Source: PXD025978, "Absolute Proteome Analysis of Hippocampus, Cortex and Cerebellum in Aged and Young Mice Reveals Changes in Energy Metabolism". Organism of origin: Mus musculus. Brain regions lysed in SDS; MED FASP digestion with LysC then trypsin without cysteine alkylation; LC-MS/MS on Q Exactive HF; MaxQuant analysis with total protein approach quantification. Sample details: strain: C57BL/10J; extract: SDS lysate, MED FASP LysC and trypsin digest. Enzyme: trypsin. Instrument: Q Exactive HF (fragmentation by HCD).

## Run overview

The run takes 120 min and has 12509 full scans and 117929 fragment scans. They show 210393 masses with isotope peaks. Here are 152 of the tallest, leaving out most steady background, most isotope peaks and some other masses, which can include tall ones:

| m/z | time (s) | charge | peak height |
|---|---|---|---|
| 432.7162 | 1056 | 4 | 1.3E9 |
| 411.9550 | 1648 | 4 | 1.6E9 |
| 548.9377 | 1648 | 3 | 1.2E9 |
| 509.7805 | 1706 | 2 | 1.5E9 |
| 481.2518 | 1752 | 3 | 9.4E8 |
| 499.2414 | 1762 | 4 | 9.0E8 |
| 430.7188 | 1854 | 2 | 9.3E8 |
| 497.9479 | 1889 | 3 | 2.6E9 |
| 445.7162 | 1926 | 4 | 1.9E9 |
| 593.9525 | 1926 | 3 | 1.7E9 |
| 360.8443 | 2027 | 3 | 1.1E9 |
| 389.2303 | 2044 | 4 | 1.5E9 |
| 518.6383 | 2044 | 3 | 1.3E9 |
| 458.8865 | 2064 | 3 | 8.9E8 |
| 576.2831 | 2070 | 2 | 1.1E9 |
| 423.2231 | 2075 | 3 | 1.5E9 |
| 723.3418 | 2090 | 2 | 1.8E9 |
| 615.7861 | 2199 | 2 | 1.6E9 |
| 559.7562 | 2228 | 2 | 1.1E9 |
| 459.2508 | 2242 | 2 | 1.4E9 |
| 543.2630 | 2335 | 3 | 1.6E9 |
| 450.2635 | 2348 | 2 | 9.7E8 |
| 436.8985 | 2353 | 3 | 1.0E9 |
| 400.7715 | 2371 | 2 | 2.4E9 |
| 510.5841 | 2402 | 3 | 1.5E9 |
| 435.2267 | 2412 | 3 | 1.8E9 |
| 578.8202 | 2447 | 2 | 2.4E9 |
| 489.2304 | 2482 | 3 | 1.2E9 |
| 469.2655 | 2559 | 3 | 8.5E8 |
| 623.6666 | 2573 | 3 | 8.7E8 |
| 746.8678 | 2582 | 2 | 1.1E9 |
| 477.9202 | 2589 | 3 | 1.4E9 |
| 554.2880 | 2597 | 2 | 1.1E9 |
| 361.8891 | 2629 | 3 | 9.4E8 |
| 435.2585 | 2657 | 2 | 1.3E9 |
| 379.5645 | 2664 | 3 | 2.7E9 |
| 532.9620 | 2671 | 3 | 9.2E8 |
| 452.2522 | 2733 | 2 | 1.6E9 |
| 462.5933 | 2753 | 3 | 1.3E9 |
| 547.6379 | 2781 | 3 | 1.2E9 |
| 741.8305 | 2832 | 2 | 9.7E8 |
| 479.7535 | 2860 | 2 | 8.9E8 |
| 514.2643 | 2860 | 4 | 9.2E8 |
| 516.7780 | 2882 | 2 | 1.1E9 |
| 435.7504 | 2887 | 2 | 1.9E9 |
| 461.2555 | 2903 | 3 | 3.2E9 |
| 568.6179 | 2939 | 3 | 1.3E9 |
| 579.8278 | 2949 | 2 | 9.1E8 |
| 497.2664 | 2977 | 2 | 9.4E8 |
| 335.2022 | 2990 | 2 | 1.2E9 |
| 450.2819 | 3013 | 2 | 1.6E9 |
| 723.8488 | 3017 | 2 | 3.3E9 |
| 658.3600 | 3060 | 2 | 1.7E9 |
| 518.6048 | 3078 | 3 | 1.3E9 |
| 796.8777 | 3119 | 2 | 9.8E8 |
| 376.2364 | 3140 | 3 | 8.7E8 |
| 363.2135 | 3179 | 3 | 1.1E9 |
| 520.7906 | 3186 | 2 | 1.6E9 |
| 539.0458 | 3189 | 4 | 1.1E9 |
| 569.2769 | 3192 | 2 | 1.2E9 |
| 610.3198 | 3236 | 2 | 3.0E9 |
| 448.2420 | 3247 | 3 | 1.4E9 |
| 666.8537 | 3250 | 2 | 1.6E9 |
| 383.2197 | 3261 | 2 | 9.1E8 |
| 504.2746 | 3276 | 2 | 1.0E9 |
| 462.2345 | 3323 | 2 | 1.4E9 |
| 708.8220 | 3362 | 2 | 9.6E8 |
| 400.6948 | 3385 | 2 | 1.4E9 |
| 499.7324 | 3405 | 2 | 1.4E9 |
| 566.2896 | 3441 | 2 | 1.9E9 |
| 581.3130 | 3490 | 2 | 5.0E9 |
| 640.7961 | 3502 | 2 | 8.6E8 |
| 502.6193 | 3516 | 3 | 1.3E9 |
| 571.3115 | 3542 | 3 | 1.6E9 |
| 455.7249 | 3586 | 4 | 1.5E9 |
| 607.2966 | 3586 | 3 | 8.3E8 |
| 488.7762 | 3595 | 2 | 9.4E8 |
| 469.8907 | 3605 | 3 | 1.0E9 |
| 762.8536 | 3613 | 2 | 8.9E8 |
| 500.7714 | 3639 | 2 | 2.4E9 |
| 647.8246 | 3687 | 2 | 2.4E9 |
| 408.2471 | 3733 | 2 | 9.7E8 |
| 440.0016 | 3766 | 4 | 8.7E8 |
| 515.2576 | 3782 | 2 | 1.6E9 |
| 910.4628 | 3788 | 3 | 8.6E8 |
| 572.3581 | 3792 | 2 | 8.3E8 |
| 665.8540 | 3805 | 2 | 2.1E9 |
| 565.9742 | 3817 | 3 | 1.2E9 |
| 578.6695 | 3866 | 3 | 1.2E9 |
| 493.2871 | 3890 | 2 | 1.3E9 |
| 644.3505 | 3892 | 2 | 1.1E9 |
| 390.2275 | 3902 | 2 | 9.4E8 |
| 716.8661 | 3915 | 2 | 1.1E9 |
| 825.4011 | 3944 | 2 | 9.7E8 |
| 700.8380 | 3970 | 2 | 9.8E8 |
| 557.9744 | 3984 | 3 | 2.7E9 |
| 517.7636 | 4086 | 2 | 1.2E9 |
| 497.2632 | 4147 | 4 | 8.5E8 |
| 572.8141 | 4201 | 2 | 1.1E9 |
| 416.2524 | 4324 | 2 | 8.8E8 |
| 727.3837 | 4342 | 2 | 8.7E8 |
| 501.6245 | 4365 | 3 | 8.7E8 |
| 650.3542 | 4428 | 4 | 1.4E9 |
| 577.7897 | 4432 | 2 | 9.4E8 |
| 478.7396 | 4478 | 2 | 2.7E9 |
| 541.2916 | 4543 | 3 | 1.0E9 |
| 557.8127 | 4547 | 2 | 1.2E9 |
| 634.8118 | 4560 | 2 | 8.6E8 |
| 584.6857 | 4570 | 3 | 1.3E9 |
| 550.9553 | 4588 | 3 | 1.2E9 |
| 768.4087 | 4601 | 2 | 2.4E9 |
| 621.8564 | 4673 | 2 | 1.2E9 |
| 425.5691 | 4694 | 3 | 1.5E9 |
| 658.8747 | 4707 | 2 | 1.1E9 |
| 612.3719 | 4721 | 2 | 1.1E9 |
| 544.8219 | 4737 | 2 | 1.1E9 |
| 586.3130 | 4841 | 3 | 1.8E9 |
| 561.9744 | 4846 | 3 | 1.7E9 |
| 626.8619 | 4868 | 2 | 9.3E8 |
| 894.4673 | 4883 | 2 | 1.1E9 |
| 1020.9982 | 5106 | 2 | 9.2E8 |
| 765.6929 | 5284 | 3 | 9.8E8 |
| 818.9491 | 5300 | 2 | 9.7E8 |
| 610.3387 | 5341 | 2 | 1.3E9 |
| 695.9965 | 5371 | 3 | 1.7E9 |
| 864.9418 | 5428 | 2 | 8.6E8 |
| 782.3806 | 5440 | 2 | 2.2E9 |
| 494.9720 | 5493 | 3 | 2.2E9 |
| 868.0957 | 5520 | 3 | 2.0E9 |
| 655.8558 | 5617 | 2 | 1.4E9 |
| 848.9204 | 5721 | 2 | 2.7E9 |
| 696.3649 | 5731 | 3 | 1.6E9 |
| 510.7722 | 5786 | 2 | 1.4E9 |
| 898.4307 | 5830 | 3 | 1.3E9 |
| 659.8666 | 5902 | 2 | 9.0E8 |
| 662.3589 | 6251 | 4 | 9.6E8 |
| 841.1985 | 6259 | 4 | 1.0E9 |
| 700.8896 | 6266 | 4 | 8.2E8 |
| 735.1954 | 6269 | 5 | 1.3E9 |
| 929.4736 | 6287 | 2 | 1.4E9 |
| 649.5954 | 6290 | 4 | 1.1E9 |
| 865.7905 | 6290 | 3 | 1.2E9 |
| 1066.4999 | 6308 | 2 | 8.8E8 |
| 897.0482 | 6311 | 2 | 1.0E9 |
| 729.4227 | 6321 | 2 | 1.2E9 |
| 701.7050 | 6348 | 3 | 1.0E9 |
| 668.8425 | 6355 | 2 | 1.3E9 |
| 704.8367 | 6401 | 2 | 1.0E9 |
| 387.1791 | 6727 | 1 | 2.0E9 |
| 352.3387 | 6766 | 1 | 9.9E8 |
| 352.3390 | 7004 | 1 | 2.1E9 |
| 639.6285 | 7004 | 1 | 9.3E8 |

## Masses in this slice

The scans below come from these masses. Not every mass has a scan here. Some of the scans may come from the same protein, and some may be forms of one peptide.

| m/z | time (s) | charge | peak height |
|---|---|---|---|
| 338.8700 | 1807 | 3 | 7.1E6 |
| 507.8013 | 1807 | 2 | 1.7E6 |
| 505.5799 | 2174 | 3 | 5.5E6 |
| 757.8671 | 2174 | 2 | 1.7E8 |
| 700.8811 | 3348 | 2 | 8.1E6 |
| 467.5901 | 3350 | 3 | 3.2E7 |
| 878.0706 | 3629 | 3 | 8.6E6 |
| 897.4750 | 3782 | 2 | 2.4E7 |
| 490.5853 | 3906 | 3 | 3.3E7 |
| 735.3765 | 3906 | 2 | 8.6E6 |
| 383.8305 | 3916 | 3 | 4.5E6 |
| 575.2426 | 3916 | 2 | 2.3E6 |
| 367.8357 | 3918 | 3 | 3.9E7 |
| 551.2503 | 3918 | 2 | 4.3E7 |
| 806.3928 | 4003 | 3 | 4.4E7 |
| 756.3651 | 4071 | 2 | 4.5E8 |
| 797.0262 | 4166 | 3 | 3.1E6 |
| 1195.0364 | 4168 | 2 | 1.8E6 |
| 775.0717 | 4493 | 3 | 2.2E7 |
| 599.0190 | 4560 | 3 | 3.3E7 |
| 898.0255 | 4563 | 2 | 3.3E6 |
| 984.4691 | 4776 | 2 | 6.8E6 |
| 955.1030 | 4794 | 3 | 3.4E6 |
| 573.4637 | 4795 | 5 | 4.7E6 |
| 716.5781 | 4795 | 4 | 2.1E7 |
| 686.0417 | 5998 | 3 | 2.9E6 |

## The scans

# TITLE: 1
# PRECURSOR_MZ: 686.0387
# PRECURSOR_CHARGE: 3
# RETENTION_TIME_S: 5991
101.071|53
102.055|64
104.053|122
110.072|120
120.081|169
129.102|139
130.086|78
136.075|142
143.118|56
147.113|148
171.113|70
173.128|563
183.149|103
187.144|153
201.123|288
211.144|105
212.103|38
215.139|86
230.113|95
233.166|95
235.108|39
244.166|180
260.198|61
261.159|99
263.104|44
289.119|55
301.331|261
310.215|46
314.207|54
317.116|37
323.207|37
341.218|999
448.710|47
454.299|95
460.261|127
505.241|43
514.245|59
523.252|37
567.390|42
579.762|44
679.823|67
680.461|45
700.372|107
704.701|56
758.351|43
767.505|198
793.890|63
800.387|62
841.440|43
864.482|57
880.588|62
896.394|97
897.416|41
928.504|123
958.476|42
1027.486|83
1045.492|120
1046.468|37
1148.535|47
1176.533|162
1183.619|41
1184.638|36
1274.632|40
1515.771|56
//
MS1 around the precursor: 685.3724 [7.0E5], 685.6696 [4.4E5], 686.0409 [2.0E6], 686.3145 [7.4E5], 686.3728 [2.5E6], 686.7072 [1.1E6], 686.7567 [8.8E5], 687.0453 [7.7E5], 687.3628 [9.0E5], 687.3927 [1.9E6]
Peak annotations: none made
Interpretation: no peptide assigned

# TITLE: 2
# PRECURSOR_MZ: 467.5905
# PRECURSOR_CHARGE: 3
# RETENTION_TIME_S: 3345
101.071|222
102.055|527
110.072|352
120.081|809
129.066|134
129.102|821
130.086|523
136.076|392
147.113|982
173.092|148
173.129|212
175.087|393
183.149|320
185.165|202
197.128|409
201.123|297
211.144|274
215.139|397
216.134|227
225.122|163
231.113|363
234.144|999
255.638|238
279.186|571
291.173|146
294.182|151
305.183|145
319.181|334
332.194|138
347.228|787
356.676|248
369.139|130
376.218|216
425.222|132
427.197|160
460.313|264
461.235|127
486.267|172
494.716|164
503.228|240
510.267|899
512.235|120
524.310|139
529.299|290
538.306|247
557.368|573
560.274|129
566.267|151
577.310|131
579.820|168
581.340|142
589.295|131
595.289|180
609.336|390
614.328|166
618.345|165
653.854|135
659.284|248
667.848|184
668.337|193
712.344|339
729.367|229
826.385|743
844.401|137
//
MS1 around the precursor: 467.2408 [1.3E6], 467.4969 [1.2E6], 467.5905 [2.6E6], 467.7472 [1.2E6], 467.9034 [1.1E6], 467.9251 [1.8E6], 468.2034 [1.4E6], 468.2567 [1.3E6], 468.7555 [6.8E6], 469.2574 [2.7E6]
Peak annotations:
147.11	y1 +K
234.14	y2 +S
347.23	y3 +I
460.31	y4 +I
557.37	y5 +P
279.19	y5++
579.82	y10++
844.40	b7
129.10	y1-H2O
130.09	y1-NH3
216.13	y2-H2O
225.12	b2-H2O
510.27	b4-H2O
255.64	b4-H2O++
609.34	b5-H2O
712.34	b6-H2O
356.68	b6-H2O++
826.39	b7-H2O
102.06	a1
215.14	a2
173.13	internal IS-CO
183.15	internal PI-CO
201.12	internal IS
211.14	internal PI
Interpretation: ELERVCNPIISK (prob. 99%)
From: Heat shock-related 70 kDa protein 2 (Hspa2, P17156)

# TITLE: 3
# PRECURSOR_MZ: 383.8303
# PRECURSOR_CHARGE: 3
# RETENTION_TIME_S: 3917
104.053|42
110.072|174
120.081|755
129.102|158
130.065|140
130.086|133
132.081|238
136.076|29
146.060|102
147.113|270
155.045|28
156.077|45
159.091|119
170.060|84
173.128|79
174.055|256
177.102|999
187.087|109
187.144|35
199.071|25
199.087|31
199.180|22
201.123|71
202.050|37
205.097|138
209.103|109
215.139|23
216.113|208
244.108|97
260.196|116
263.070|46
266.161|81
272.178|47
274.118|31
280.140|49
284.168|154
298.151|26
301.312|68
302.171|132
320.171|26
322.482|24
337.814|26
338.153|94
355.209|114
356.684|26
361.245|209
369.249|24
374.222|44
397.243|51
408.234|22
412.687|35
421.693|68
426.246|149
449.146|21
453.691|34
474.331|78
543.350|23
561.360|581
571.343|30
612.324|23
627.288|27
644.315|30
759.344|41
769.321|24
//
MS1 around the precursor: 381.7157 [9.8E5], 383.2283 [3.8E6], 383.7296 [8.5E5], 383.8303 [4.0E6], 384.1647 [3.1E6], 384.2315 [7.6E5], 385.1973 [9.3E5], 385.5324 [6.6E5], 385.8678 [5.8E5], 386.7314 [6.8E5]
Peak annotations:
147.11	y1 +K
284.17	y2 +H
355.21	y3 +A
426.25	y4 +A
644.32	y5 +W[Dioxidation]
759.34	y6 +D
453.69	y7++ +M[Oxidation]
244.11	b2 +GW
129.10	y1-H2O
130.09	y1-NH3
266.16	y2-H2O
408.23	y4-H2O
627.29	y5-NH3
421.69	y7-CH4SO++
216.11	a2
280.14	internal AAH
449.15	internal WM[Oxidation]D
104.05	imm(M)
110.07	imm(H)
159.09	imm(W)
Interpretation: GWM[Oxidation]DW[Dioxidation]AAHK (prob. 90%)
From: Protein NDRG2 (Ndrg2, Q9QYG0)

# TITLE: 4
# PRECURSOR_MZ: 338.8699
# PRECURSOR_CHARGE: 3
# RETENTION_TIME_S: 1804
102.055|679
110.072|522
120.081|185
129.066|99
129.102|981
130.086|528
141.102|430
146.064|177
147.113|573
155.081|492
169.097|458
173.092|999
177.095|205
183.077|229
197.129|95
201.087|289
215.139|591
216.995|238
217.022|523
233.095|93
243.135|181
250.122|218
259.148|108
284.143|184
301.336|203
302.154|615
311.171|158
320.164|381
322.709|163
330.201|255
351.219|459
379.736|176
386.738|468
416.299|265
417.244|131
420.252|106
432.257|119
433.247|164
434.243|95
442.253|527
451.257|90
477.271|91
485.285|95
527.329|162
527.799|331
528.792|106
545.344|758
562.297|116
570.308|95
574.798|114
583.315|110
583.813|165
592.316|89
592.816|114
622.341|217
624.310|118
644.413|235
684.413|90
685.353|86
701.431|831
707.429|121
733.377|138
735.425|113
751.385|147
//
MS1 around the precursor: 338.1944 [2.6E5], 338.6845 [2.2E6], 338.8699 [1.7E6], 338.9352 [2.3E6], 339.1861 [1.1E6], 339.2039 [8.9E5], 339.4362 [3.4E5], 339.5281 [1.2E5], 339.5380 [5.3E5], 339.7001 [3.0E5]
Peak annotations:
147.11	y1 +K
416.30	y3 +RI
545.34	y4 +E
644.41	y5 +V
322.71	y5++
701.43	y6 +G
351.22	y6++
386.74	y7++ +A
451.26	y8++ +E
243.14	b2 +LE
129.10	y1-H2O
130.09	y1-NH3
527.33	y4-H2O
684.41	y6-NH3
442.25	y8-H2O++
215.14	a2
102.06	imm(E)
Interpretation: LEAGVERIK (prob. 99%)
From: Guanine nucleotide-binding protein G(I)/G(S)/G(O) subunit gamma-10 (Gng10, Q9CXP8)

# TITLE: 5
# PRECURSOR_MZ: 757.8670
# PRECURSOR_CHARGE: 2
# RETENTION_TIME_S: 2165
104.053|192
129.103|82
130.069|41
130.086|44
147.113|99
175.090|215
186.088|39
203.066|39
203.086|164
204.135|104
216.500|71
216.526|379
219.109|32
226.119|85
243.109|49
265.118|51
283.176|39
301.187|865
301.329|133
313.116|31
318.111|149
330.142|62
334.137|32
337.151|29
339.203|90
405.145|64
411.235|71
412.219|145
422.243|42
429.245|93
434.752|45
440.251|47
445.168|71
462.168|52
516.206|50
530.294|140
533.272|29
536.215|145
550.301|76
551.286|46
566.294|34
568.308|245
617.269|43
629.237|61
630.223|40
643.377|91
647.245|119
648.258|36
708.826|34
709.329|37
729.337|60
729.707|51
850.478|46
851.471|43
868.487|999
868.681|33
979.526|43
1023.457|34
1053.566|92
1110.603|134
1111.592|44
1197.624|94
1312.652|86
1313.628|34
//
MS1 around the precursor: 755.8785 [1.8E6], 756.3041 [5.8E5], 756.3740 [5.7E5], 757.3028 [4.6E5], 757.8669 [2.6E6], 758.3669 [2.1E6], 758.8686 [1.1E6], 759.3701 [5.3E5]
Peak annotations:
147.11	y1 +K
204.14	y2 +G
301.19	y3 +P
429.25	y4 +Q
530.29	y5 +T
643.38	y6 +L
868.49	y8 +PQ
434.75	y8++
1053.57	y10 +GQ
1110.60	y11 +G
1197.62	y12 +S
1312.65	y13 +D
203.09	b2 +MA
318.11	b3 +D
405.15	b4 +S
462.17	b5 +G
647.25	b7 +GQ
129.10	y1-H2O
130.09	y1-NH3
283.18	y3-H2O
411.24	y4-H2O
412.22	y4-NH3
850.48	y8-H2O
851.47	y8-NH3
979.53	y9-NH3
629.24	b7-H2O
630.22	b7-NH3
175.09	a2
186.09	internal GQ
203.07	internal DS
226.12	internal QP
243.11	internal GGQ
330.14	internal SGGQ
339.20	internal PQL
440.25	internal PQLT
568.31	internal PQLTQ
104.05	imm(M)
Interpretation: MADSGGQPQLTQPGK (prob. 99%)
From: Protein NDRG2 (Ndrg2, Q9QYG0)

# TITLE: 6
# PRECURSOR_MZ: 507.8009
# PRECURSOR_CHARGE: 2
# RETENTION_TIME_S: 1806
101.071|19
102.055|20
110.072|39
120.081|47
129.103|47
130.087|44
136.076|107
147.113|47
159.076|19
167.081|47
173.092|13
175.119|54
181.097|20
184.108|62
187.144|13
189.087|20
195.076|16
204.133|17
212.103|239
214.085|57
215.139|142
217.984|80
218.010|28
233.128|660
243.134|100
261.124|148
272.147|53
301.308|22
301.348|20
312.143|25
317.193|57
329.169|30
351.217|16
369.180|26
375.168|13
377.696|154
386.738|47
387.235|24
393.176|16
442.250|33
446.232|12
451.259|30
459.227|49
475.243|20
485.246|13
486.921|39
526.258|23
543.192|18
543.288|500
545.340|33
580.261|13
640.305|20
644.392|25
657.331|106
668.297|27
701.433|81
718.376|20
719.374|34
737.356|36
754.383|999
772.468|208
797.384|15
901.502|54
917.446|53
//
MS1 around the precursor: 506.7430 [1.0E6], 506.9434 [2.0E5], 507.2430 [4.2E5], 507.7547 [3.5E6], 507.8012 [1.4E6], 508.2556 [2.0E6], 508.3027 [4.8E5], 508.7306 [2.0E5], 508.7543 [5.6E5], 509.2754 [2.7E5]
The same neutral mass as scan 4, in a different charge state and at about the same time. The peaks in common include scan 4's b2, y1, y4, y6, y6++, y7++ and y8++.
Peak annotations:
147.11	y1 +K
545.34	y4 +ERI
701.43	y6 +GV
351.22	y6++
772.47	y7 +A
386.74	y7++
901.50	y8 +E
451.26	y8++
243.13	b2 +LE
129.10	y1-H2O
130.09	y1-NH3
442.25	y8-H2O++
215.14	a2
102.06	imm(E)
Interpretation: LEAGVERIK (prob. 99%)
From: Guanine nucleotide-binding protein G(I)/G(S)/G(O) subunit gamma-10 (Gng10, Q9CXP8)

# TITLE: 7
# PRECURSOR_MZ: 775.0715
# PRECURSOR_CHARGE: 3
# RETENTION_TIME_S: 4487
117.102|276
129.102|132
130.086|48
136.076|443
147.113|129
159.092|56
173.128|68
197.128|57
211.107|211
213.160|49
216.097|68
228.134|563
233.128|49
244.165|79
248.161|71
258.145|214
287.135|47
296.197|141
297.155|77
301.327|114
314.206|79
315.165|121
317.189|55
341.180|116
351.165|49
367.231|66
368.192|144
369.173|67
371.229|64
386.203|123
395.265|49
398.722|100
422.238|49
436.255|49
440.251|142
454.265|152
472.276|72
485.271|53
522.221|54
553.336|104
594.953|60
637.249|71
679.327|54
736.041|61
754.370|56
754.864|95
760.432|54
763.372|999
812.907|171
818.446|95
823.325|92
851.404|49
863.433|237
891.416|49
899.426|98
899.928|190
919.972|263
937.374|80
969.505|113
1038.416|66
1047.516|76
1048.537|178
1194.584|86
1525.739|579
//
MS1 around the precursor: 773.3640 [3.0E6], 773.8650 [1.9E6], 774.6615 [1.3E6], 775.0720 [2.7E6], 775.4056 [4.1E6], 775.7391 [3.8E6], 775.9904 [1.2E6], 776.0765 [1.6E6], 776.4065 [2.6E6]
Peak annotations:
147.11	y1 +K
248.16	y2 +T
818.45	y7
1047.52	y9 +ND
1194.58	y10 +F
679.33	y11++ +Y
1525.74	y13 +PA
763.37	y13++
812.91	y14++ +V
863.43	y15++ +T
919.97	y16++ +I
969.51	y17++ +V
1048.54	y19++ +SA
228.13	b2 +VQ
315.17	b3 +S
386.20	b4 +A
485.27	b5 +V
129.10	y1-H2O
130.09	y1-NH3
754.37	y13-H2O++
754.86	y13-NH3++
211.11	b2-NH3
297.16	b3-H2O
368.19	b4-H2O
369.17	b4-NH3
197.13	internal VP
213.16	internal VI
216.10	internal QS
258.15	internal SAV
287.14	internal QSA
296.20	internal VIT-H2O
314.21	internal VIT
371.23	internal SAVI
136.08	imm(Y)
Interpretation: VQSAVITVPAYFNDSQRQATK (prob. 99%)
From: Heat shock-related 70 kDa protein 2 (Hspa2, P17156)

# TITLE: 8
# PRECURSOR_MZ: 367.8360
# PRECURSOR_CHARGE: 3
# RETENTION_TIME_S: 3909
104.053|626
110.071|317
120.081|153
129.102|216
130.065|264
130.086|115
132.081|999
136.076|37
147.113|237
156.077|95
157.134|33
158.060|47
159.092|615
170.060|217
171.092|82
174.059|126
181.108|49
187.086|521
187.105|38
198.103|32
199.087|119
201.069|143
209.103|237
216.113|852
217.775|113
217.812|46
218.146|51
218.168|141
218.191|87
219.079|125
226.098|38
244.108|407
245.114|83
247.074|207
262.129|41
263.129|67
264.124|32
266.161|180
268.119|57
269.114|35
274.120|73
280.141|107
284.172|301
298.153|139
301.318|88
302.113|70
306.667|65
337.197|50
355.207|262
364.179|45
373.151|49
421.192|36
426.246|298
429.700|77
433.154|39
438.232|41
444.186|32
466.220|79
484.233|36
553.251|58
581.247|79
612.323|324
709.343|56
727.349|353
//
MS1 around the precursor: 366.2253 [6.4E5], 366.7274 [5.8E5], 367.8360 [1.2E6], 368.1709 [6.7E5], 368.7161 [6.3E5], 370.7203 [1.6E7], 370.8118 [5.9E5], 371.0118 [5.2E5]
Compared with scan 3, the neutral mass is about 47.98 Da lighter. The peaks in common include scan 3's b2, y1, y2, y3 and y4. Moved by the same mass, divided by the ion's charge: that scan's y7++ to 429.70.
Peak annotations:
147.11	y1 +K
284.17	y2 +H
355.21	y3 +A
426.25	y4 +A
612.32	y5 +W
306.67	y5++
727.35	y6 +D
364.18	y6++
429.70	y7++ +M
244.11	b2 +GW
129.10	y1-H2O
130.09	y1-NH3
266.16	y2-H2O
337.20	y3-H2O
298.15	y5-NH3++
709.34	y6-H2O
421.19	y7-NH3++
226.10	b2-H2O
216.11	a2
181.11	internal AH-CO
209.10	internal AH
219.08	internal MD-CO
247.07	internal MD
274.12	internal DW-CO
280.14	internal AAH
302.11	internal DW
373.15	internal DWA
433.15	internal WMD
444.19	internal DWAA
466.22	internal WAAH
104.05	imm(M)
110.07	imm(H)
159.09	imm(W)
Interpretation: GWMDWAAHK (prob. 99%)
From: Protein NDRG2 (Ndrg2, Q9QYG0)

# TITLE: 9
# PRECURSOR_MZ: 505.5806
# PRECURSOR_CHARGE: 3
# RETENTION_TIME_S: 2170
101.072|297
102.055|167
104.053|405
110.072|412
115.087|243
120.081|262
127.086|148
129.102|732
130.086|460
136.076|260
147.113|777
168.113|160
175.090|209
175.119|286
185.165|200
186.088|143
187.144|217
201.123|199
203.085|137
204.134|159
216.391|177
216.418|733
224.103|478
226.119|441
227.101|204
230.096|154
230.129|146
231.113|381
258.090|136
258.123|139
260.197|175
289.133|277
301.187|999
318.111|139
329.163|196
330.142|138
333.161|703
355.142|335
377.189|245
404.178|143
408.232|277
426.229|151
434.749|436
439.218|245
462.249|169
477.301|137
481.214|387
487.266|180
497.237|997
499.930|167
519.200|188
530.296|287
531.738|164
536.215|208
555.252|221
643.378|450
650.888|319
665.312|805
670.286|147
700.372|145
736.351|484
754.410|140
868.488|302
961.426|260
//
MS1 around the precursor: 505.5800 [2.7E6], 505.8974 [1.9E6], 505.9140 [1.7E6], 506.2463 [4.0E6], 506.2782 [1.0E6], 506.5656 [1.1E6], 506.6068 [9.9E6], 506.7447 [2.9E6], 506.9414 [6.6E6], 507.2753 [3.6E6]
Same neutral mass as scan 5, at another charge and at about the same time. Shared peaks include that scan's b3, y1, y2, y3, y5, y6, y8 and y8++.
Peak annotations:
147.11	y1 +K
204.13	y2 +G
301.19	y3 +P
530.30	y5 +TQ
643.38	y6 +L
868.49	y8 +PQ
434.75	y8++
203.09	b2 +MA
318.11	b3 +D
129.10	y1-H2O
130.09	y1-NH3
754.41	y7-NH3
175.09	a2
330.14	internal SGGQ
101.07	imm(Q)
104.05	imm(M)
Interpretation: MADSGGQPQLTQPGK (prob. 99%)
From: Protein NDRG2 (Ndrg2, Q9QYG0)

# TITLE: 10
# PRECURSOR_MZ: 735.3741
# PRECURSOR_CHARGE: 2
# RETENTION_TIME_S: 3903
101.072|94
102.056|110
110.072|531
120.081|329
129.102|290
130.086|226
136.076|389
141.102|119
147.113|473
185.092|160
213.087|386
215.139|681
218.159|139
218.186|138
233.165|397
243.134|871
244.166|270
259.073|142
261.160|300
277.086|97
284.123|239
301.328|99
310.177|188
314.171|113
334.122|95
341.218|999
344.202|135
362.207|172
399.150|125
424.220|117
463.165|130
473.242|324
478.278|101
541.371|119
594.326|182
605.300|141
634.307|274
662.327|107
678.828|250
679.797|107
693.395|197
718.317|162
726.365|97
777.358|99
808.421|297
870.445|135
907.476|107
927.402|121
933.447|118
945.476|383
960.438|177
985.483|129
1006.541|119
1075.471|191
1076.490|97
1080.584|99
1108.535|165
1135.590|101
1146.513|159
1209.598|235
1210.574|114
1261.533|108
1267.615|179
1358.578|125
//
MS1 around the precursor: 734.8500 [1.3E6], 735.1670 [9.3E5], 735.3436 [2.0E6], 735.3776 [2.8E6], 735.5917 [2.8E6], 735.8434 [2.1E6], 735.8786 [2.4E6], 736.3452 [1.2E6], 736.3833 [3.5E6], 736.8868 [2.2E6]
Peak annotations:
147.11	y1 +K
310.18	y2 +Y
424.22	y3 +N
594.33	y5 +GL
693.40	y6 +V
808.42	y7 +D
945.48	y8 +H
473.24	y8++
1108.54	y9 +Y
1209.60	y10 +T
605.30	y10++
678.83	y11++ +F
261.16	b2 +IF
362.21	b3 +T
662.33	b5 +YH
777.36	b6 +D
933.45	b8 +VG
129.10	y1-H2O
130.09	y1-NH3
233.17	a2
726.37	precursor-H2O++
110.07	imm(H)
120.08	imm(F)
136.08	imm(Y)
Interpretation: IFTYHDVGLNYK (prob. 99%)
From: Protein NDRG2 (Ndrg2, Q9QYG0)

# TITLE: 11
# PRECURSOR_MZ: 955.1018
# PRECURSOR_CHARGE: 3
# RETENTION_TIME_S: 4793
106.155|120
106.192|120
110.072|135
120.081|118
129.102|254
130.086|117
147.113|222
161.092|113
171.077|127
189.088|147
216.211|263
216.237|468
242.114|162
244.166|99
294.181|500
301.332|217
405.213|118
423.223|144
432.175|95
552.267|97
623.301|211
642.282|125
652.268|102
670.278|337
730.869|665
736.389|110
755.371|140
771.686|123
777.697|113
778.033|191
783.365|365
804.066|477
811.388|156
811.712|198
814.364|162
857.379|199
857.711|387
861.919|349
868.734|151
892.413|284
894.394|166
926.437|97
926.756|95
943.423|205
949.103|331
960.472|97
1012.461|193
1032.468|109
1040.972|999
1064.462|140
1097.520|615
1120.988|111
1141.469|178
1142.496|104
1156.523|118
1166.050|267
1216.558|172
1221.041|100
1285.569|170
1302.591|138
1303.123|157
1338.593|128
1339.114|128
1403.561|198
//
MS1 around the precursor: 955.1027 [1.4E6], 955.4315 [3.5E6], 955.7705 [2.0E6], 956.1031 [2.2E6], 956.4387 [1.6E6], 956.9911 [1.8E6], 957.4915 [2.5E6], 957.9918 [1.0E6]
Peak annotations:
147.11	y1 +K
294.18	y2 +F
423.22	y3 +E
552.27	y4 +E
623.30	y5 +A
736.39	y6 +L
960.47	y8 +SH
730.87	y12++
861.92	y14++ +FD
1012.46	y17++ +GED
1040.97	y18++ +G
1097.52	y19++ +L
1166.05	y20++ +H
1216.56	y21++ +T
1302.59	y23++ +GD
868.73	y23+++
892.41	y24+++ +A
189.09	b2 +ST
432.18	b5 +AGD
670.28	b7 +TH
783.37	b8 +L
1141.47	b12
1403.56	b14 +FD
1064.46	b20++
1120.99	b21++ +L
1156.52	b22++ +A
1221.04	b23++ +E
1285.57	b24++ +E
129.10	y1-H2O
130.09	y1-NH3
405.21	y3-H2O
1032.47	y18-NH3++
171.08	b2-H2O
242.11	b3-H2O
652.27	b7-H2O
943.42	b18-H2O++
161.09	a2
642.28	a7
755.37	a8
949.10	precursor-H2O+++
110.07	imm(H)
120.08	imm(F)
Interpretation: STAGDTHLGGEDFDNRMVSHLAEEFK (prob. 99%)
From: Heat shock-related 70 kDa protein 2 (Hspa2, P17156)

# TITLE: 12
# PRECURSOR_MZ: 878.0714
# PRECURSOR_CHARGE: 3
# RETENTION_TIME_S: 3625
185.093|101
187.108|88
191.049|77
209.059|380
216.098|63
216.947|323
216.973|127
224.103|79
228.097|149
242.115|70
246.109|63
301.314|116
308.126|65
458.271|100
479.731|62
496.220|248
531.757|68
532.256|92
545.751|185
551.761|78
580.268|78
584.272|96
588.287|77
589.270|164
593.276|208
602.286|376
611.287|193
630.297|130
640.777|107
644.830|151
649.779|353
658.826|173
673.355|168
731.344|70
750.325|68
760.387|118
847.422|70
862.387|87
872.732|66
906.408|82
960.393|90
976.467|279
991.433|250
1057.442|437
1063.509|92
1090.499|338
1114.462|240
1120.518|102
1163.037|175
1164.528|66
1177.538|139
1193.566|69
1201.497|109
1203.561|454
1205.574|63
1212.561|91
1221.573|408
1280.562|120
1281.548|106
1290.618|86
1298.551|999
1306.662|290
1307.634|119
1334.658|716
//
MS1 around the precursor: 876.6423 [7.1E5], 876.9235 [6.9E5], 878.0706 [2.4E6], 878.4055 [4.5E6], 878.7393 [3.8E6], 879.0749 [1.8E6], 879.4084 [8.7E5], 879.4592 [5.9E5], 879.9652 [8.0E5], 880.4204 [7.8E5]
Peak annotations:
209.06	y2 +SC
308.13	y3 +V
960.39	y9
1057.44	y10 +P
1114.46	y11 +G
1201.50	y12 +S
1298.55	y13 +P
649.78	y13++
458.27	b4
673.36	b6 +SQ
760.39	b7 +S
847.42	b8 +S
976.47	b9 +E
1063.51	b10 +S
532.26	b10++
1120.52	b11 +G
1221.57	b12 +T
611.29	b12++
1334.66	b13 +L
1163.04	b23++
1212.56	b24++ +V
191.05	y2-H2O
640.78	y13-H2O++
479.73	b9-H2O++
551.76	b11-H2O++
1203.56	b12-H2O
602.29	b12-H2O++
658.83	b13-H2O++
1193.57	a12
1306.66	a13
185.09	internal PS
187.11	internal VS
216.10	internal SQ
224.10	internal PSG-H2O
228.10	internal SGT-H2O
242.12	internal PSG
246.11	internal SGT
Interpretation: SRTLSQSSESGTLPSGPPGHTMEVSC (prob. 99%)
From: Protein NDRG2 (Ndrg2, Q9QYG0)

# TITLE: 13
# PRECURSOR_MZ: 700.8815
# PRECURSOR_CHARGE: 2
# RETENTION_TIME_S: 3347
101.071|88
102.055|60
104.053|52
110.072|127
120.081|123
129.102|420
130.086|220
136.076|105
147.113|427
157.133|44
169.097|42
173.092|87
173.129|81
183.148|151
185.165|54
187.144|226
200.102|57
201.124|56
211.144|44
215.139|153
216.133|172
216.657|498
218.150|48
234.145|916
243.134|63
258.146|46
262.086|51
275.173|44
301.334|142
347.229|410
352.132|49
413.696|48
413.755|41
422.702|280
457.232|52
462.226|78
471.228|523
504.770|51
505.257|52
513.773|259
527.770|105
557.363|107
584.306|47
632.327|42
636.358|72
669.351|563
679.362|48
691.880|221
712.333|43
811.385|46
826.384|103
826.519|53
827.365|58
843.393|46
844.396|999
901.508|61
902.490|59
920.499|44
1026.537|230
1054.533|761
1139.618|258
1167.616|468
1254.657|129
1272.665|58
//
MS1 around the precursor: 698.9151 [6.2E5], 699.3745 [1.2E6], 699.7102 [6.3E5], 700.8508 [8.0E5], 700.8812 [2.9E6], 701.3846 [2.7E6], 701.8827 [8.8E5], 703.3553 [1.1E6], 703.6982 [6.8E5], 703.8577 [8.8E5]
Same neutral mass as scan 2, at another charge and at about the same time. Shared peaks include scan 2's b7, y1, y2, y3 and y5.
Peak annotations:
147.11	y1 +K
234.15	y2 +S
347.23	y3 +I
557.36	y5 +PI
636.36	y11++
243.13	b2 +EL
844.40	b7
422.70	b7++
471.23	b8++ +P
1054.53	b9 +I
527.77	b9++
1167.62	b10 +I
1254.66	b11 +S
129.10	y1-H2O
130.09	y1-NH3
216.13	y2-H2O
826.38	b7-H2O
827.37	b7-NH3
413.70	b7-H2O++
462.23	b8-H2O++
102.06	a1
215.14	a2
1026.54	a9
1139.62	a10
691.88	precursor-H2O++
173.13	internal IS-CO
183.15	internal PI-CO
201.12	internal IS
211.14	internal PI
Interpretation: ELERVCNPIISK (prob. 99%)
From: Heat shock-related 70 kDa protein 2 (Hspa2, P17156)

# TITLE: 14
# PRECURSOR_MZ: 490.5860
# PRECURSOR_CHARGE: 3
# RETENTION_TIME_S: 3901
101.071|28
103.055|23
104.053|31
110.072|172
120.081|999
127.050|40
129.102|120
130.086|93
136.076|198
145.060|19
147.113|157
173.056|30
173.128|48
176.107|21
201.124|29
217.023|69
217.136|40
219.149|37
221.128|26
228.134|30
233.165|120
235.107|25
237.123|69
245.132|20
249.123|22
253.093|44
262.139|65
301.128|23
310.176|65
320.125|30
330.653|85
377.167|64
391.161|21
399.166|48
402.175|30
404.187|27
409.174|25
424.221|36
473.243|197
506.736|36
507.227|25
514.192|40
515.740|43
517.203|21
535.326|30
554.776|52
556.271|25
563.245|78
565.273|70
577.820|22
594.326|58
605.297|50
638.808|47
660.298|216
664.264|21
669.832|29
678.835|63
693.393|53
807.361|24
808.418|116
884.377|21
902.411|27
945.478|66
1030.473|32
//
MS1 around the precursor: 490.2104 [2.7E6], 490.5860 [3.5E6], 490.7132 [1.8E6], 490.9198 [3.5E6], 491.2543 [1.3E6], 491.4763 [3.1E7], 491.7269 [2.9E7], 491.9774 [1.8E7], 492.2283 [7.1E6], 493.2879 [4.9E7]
The same neutral mass as scan 10, at another charge and at about the same time. Shared peaks include that scan's y3, y5, y6, y7, y8, y8++, y10++ and y11++.
Peak annotations:
147.11	y1 +K
310.18	y2 +Y
424.22	y3 +N
594.33	y5 +GL
693.39	y6 +V
808.42	y7 +D
945.48	y8 +H
473.24	y8++
554.78	y9++ +Y
605.30	y10++ +T
678.84	y11++ +F
129.10	y1-H2O
130.09	y1-NH3
669.83	y11-H2O++
233.17	a2
221.13	internal FT-CO
228.13	internal LN
249.12	internal FT
253.09	internal HD
301.13	internal YH
402.18	internal TYH
517.20	internal TYHD
110.07	imm(H)
120.08	imm(F)
136.08	imm(Y)
Interpretation: IFTYHDVGLNYK (prob. 99%)
From: Protein NDRG2 (Ndrg2, Q9QYG0)

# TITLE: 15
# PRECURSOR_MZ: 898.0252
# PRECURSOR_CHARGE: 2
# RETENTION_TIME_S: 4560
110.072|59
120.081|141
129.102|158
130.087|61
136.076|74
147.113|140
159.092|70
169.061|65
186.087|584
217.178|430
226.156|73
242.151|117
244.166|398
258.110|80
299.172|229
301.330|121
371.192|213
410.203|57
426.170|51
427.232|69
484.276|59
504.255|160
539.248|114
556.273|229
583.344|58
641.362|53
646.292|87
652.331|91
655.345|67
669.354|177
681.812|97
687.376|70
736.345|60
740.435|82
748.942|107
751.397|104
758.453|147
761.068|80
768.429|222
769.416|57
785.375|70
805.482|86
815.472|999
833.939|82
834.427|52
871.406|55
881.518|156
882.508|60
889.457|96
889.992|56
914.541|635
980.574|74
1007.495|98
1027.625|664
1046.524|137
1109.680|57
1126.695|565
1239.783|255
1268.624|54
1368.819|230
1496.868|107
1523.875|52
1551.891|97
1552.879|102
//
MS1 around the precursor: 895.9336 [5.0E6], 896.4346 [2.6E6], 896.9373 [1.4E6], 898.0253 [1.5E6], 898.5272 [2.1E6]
Peak annotations:
147.11	y1 +K
244.17	y2 +P
758.45	y7
815.47	y8 +G
914.54	y9 +V
1027.63	y10 +L
1126.70	y11 +V
1239.78	y12 +I
1368.82	y13 +E
1496.87	y14 +Q
748.94	y14++
805.48	y15++ +I
186.09	b2 +GQ
299.17	b3 +I
427.23	b4 +Q
556.27	b5 +E
669.35	b6 +I
768.43	b7 +V
881.52	b8 +L
980.57	b9 +V
1551.89	b15
129.10	y1-H2O
130.09	y1-NH3
226.16	y2-H2O
740.44	y7-H2O
1109.68	y11-NH3
169.06	b2-NH3
410.20	b4-NH3
539.25	b5-NH3
652.33	b6-NH3
751.40	b7-NH3
641.36	a6
242.15	internal QI
258.11	internal QE
371.19	internal IQE
484.28	internal IQEI
Interpretation: GQIQEIVLVGGSTRIPK (prob. 99%)
From: Heat shock-related 70 kDa protein 2 (Hspa2, P17156)

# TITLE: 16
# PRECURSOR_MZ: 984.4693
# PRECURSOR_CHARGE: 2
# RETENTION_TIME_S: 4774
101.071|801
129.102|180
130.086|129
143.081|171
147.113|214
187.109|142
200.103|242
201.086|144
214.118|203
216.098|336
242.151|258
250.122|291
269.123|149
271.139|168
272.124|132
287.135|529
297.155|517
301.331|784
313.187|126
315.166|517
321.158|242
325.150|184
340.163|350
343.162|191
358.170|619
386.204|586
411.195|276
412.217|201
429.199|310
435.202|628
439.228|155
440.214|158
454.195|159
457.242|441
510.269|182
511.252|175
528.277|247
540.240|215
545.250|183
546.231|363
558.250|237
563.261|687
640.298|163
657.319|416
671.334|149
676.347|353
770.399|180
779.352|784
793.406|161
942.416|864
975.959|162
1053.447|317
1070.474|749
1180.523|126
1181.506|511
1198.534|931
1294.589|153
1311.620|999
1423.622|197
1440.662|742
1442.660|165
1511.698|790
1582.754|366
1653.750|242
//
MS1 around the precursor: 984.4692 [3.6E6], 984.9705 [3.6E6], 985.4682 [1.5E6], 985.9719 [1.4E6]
Peak annotations:
147.11	y1 +K
250.12	y2 +C
321.16	y3 +A
435.20	y4 +N
563.26	y5 +Q
676.35	y6 +I
779.35	y7 +C
942.42	y8 +Y
1070.47	y9 +Q
1198.53	y10 +Q
1311.62	y11 +L
1440.66	y12 +E
1511.70	y13 +A
187.11	b2 +VS
315.17	b3 +Q
386.20	b4 +A
457.24	b5 +A
528.28	b6 +A
657.32	b7 +E
770.40	b8 +L
129.10	y1-H2O
130.09	y1-NH3
546.23	y5-NH3
1053.45	y9-NH3
1181.51	y10-NH3
1294.59	y11-NH3
1423.62	y12-NH3
297.16	b3-H2O
439.23	b5-H2O
440.21	b5-NH3
510.27	b6-H2O
511.25	b6-NH3
640.30	b7-NH3
975.96	precursor-NH3++
143.08	internal AA
200.10	internal QA
201.09	internal AE
214.12	internal AAA
216.10	internal SQ
242.15	internal LQ
269.12	internal SQA-H2O
271.14	internal QAA
272.12	internal AAE
287.14	internal SQA
343.16	internal AAAE
358.17	internal SQAA
101.07	imm(Q)
Interpretation: VSQAAAELQQYCIQNACK (prob. 99%)
From: Guanine nucleotide-binding protein G(I)/G(S)/G(O) subunit gamma-10 (Gng10, Q9CXP8)

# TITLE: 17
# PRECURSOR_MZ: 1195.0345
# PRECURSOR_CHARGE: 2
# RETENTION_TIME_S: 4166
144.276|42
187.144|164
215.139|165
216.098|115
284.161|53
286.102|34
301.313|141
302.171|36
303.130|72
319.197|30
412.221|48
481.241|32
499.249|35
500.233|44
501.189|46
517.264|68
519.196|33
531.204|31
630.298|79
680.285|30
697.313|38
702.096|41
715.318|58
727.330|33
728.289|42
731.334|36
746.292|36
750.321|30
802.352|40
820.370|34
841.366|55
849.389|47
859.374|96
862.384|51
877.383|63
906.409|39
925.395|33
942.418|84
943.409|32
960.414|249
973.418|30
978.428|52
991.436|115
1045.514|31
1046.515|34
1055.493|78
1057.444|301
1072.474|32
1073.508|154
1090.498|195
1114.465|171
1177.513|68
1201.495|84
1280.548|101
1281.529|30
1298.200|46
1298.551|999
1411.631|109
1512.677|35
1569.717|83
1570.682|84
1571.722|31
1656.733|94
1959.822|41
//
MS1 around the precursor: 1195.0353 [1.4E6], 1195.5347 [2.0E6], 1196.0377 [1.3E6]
Against scan 12, this peptide measures about 243.14 Da lighter. Shared peaks include that scan's y10, y11, y12 and y13. Shifted by that mass: that scan's b4 to 215.14 (b2 here), b10 to 820.37 (b8 here), b11 to 877.38 (b9 here), b12 to 978.43 (b10 here).
Peak annotations:
1057.44	y10
1114.47	y11 +G
1201.50	y12 +S
1298.55	y13 +P
1411.63	y14 +L
1512.68	y15 +T
1569.72	y16 +G
1656.73	y17 +S
1959.82	y20 +SSE
215.14	b2 +TL
302.17	b3 +S
517.26	b5 +QS
820.37	b8 +SES
877.38	b9 +G
978.43	b10 +T
1280.55	y13-H2O
697.31	y14-H2O++
284.16	b3-H2O
412.22	b4-H2O
499.25	b5-H2O
500.23	b5-NH3
715.32	b7-H2O
802.35	b8-H2O
859.37	b9-H2O
960.41	b10-H2O
1073.51	b11-H2O
187.14	a2
849.39	a9
216.10	internal SQ
303.13	internal SQS
Interpretation: TLSQSSESGTLPSGPPGHTMEVSC (prob. 99%)
From: Protein NDRG2 (Ndrg2, Q9QYG0)

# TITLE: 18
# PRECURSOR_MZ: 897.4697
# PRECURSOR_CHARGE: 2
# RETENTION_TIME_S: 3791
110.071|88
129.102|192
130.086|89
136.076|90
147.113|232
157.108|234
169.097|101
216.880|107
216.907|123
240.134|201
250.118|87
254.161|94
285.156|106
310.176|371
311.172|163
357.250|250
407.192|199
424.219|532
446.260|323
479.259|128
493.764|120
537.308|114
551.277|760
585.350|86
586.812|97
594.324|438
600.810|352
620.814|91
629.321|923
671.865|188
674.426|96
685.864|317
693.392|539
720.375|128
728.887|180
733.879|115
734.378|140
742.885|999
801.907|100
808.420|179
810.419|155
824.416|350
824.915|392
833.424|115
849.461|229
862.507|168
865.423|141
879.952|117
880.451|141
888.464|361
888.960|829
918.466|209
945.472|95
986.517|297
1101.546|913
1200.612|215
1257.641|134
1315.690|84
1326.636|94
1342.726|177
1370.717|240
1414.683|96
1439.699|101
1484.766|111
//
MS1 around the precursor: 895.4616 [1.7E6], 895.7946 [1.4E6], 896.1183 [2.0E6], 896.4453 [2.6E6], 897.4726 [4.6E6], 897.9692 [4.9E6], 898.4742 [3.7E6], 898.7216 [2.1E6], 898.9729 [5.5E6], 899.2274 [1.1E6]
Relative to scan 14, this peptide measures about 324.19 Da heavier. Shared peaks include scan 14's y1, y2, y3, y5, y6, y7 and y8.
Peak annotations:
147.11	y1 +K
310.18	y2 +Y
424.22	y3 +N
594.32	y5 +GL
693.39	y6 +V
808.42	y7 +D
945.47	y8 +H
254.16	b2 +RP
585.35	b5 +AIF
849.46	b7 +TY
986.52	b8 +H
493.76	b8++
1101.55	b9 +D
551.28	b9++
1200.61	b10 +V
600.81	b10++
1257.64	b11 +G
629.32	b11++
1370.72	b12 +L
685.86	b12++
1484.77	b13 +N
742.89	b13++
824.42	b14++ +Y
129.10	y1-H2O
130.09	y1-NH3
407.19	y3-NH3
810.42	y14-H2O++
620.81	b11-NH3++
733.88	b13-H2O++
734.38	b13-NH3++
1342.73	a12
888.46	precursor-H2O++
888.96	precursor-NH3++
169.10	internal PA
285.16	internal GLN
110.07	imm(H)
136.08	imm(Y)
824.92	b14++ 13C
Interpretation: RPAIFTYHDVGLNYK (prob. 99%)
From: Protein NDRG2 (Ndrg2, Q9QYG0)

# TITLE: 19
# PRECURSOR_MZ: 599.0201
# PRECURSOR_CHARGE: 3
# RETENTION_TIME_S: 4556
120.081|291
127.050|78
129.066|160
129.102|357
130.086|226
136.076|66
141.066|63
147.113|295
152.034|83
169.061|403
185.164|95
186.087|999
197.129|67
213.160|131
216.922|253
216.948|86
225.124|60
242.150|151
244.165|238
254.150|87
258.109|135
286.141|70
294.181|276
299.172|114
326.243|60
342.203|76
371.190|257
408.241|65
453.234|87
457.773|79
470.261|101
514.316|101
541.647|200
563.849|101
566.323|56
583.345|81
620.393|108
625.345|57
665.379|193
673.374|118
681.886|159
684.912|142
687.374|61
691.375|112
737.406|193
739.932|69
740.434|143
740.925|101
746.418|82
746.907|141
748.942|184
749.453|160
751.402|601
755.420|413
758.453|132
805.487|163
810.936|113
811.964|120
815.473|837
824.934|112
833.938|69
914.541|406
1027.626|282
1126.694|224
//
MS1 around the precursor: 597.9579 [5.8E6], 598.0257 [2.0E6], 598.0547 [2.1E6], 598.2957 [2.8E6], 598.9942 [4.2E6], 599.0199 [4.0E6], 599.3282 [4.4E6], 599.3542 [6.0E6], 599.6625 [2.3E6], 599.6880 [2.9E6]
Same neutral mass as scan 15, at another charge and at about the same time. Shared peaks include that scan's y2, y7, y8, y9, y10, y11, y14++ and y15++.
Peak annotations:
147.11	y1 +K
244.17	y2 +P
758.45	y7
815.47	y8 +G
408.24	y8++
914.54	y9 +V
457.77	y9++
1027.63	y10 +L
514.32	y10++
1126.69	y11 +V
563.85	y11++
620.39	y12++ +I
684.91	y13++ +E
748.94	y14++ +Q
805.49	y15++ +I
186.09	b2 +GQ
299.17	b3 +I
129.10	y1-H2O
130.09	y1-NH3
740.43	y7-H2O
739.93	y14-H2O++
169.06	b2-NH3
751.40	b7-NH3
185.16	internal IV-CO
213.16	internal IV
242.15	internal QI
258.11	internal QE
326.24	internal IVL
342.20	internal EIV
371.19	internal IQE
470.26	internal QEIV
Interpretation: GQIQEIVLVGGSTRIPK (prob. 99%)
From: Heat shock-related 70 kDa protein 2 (Hspa2, P17156)

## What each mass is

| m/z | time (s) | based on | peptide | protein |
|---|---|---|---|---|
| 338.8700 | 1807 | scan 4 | LEAGVERIK | Gng10 |
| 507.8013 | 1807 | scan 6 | LEAGVERIK | Gng10 |
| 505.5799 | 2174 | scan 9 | MADSGGQPQLTQPGK | Ndrg2 |
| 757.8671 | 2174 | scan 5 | MADSGGQPQLTQPGK | Ndrg2 |
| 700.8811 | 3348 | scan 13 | ELERVCNPIISK | Hspa2 |
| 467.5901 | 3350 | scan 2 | ELERVCNPIISK | Hspa2 |
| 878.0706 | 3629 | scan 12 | SRTLSQSSESGTLPSGPPGHTMEVSC | Ndrg2 |
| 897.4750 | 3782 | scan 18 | RPAIFTYHDVGLNYK | Ndrg2 |
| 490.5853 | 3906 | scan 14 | IFTYHDVGLNYK | Ndrg2 |
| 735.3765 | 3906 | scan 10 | IFTYHDVGLNYK | Ndrg2 |
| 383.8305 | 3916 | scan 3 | GWM[Oxidation]DW[Dioxidation]AAHK | Ndrg2 |
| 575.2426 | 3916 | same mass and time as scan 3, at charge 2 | GWM[Oxidation]DW[Dioxidation]AAHK | Ndrg2 |
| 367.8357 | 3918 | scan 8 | GWMDWAAHK | Ndrg2 |
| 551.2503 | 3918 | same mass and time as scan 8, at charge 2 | GWMDWAAHK | Ndrg2 |
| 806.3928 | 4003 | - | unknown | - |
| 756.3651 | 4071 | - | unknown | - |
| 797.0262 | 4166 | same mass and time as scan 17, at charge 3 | TLSQSSESGTLPSGPPGHTMEVSC | Ndrg2 |
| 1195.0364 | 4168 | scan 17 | TLSQSSESGTLPSGPPGHTMEVSC | Ndrg2 |
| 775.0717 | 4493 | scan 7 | VQSAVITVPAYFNDSQRQATK | Hspa2 |
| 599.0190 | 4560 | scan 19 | GQIQEIVLVGGSTRIPK | Hspa2 |
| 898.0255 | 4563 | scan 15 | GQIQEIVLVGGSTRIPK | Hspa2 |
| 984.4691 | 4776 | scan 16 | VSQAAAELQQYCIQNACK | Gng10 |
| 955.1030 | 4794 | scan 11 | STAGDTHLGGEDFDNRMVSHLAEEFK | Hspa2 |
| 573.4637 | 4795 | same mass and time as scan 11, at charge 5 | STAGDTHLGGEDFDNRMVSHLAEEFK | Hspa2 |
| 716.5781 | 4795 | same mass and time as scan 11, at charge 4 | STAGDTHLGGEDFDNRMVSHLAEEFK | Hspa2 |
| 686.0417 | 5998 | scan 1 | unknown | - |

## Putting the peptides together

- Scans 2, 7, 11, 13, 15 and 19: 4 peptides of Heat shock-related 70 kDa protein 2 (Hspa2, P17156). These scans cover residues 140-160, 224-249, 332-348 and 601-612 of its 633 residues.
- Scans 3, 5, 8, 9, 10, 12, 14, 17 and 18: 6 peptides of Protein NDRG2 (Ndrg2, Q9QYG0). These scans cover residues 62-76, 177-185, 288-302 and 346-371 of its 371 residues.
- Scans 4, 6 and 16: 2 peptides of Guanine nucleotide-binding protein G(I)/G(S)/G(O) subunit gamma-10 (Gng10, Q9CXP8). These scans cover residues 19-45 of its 68 residues.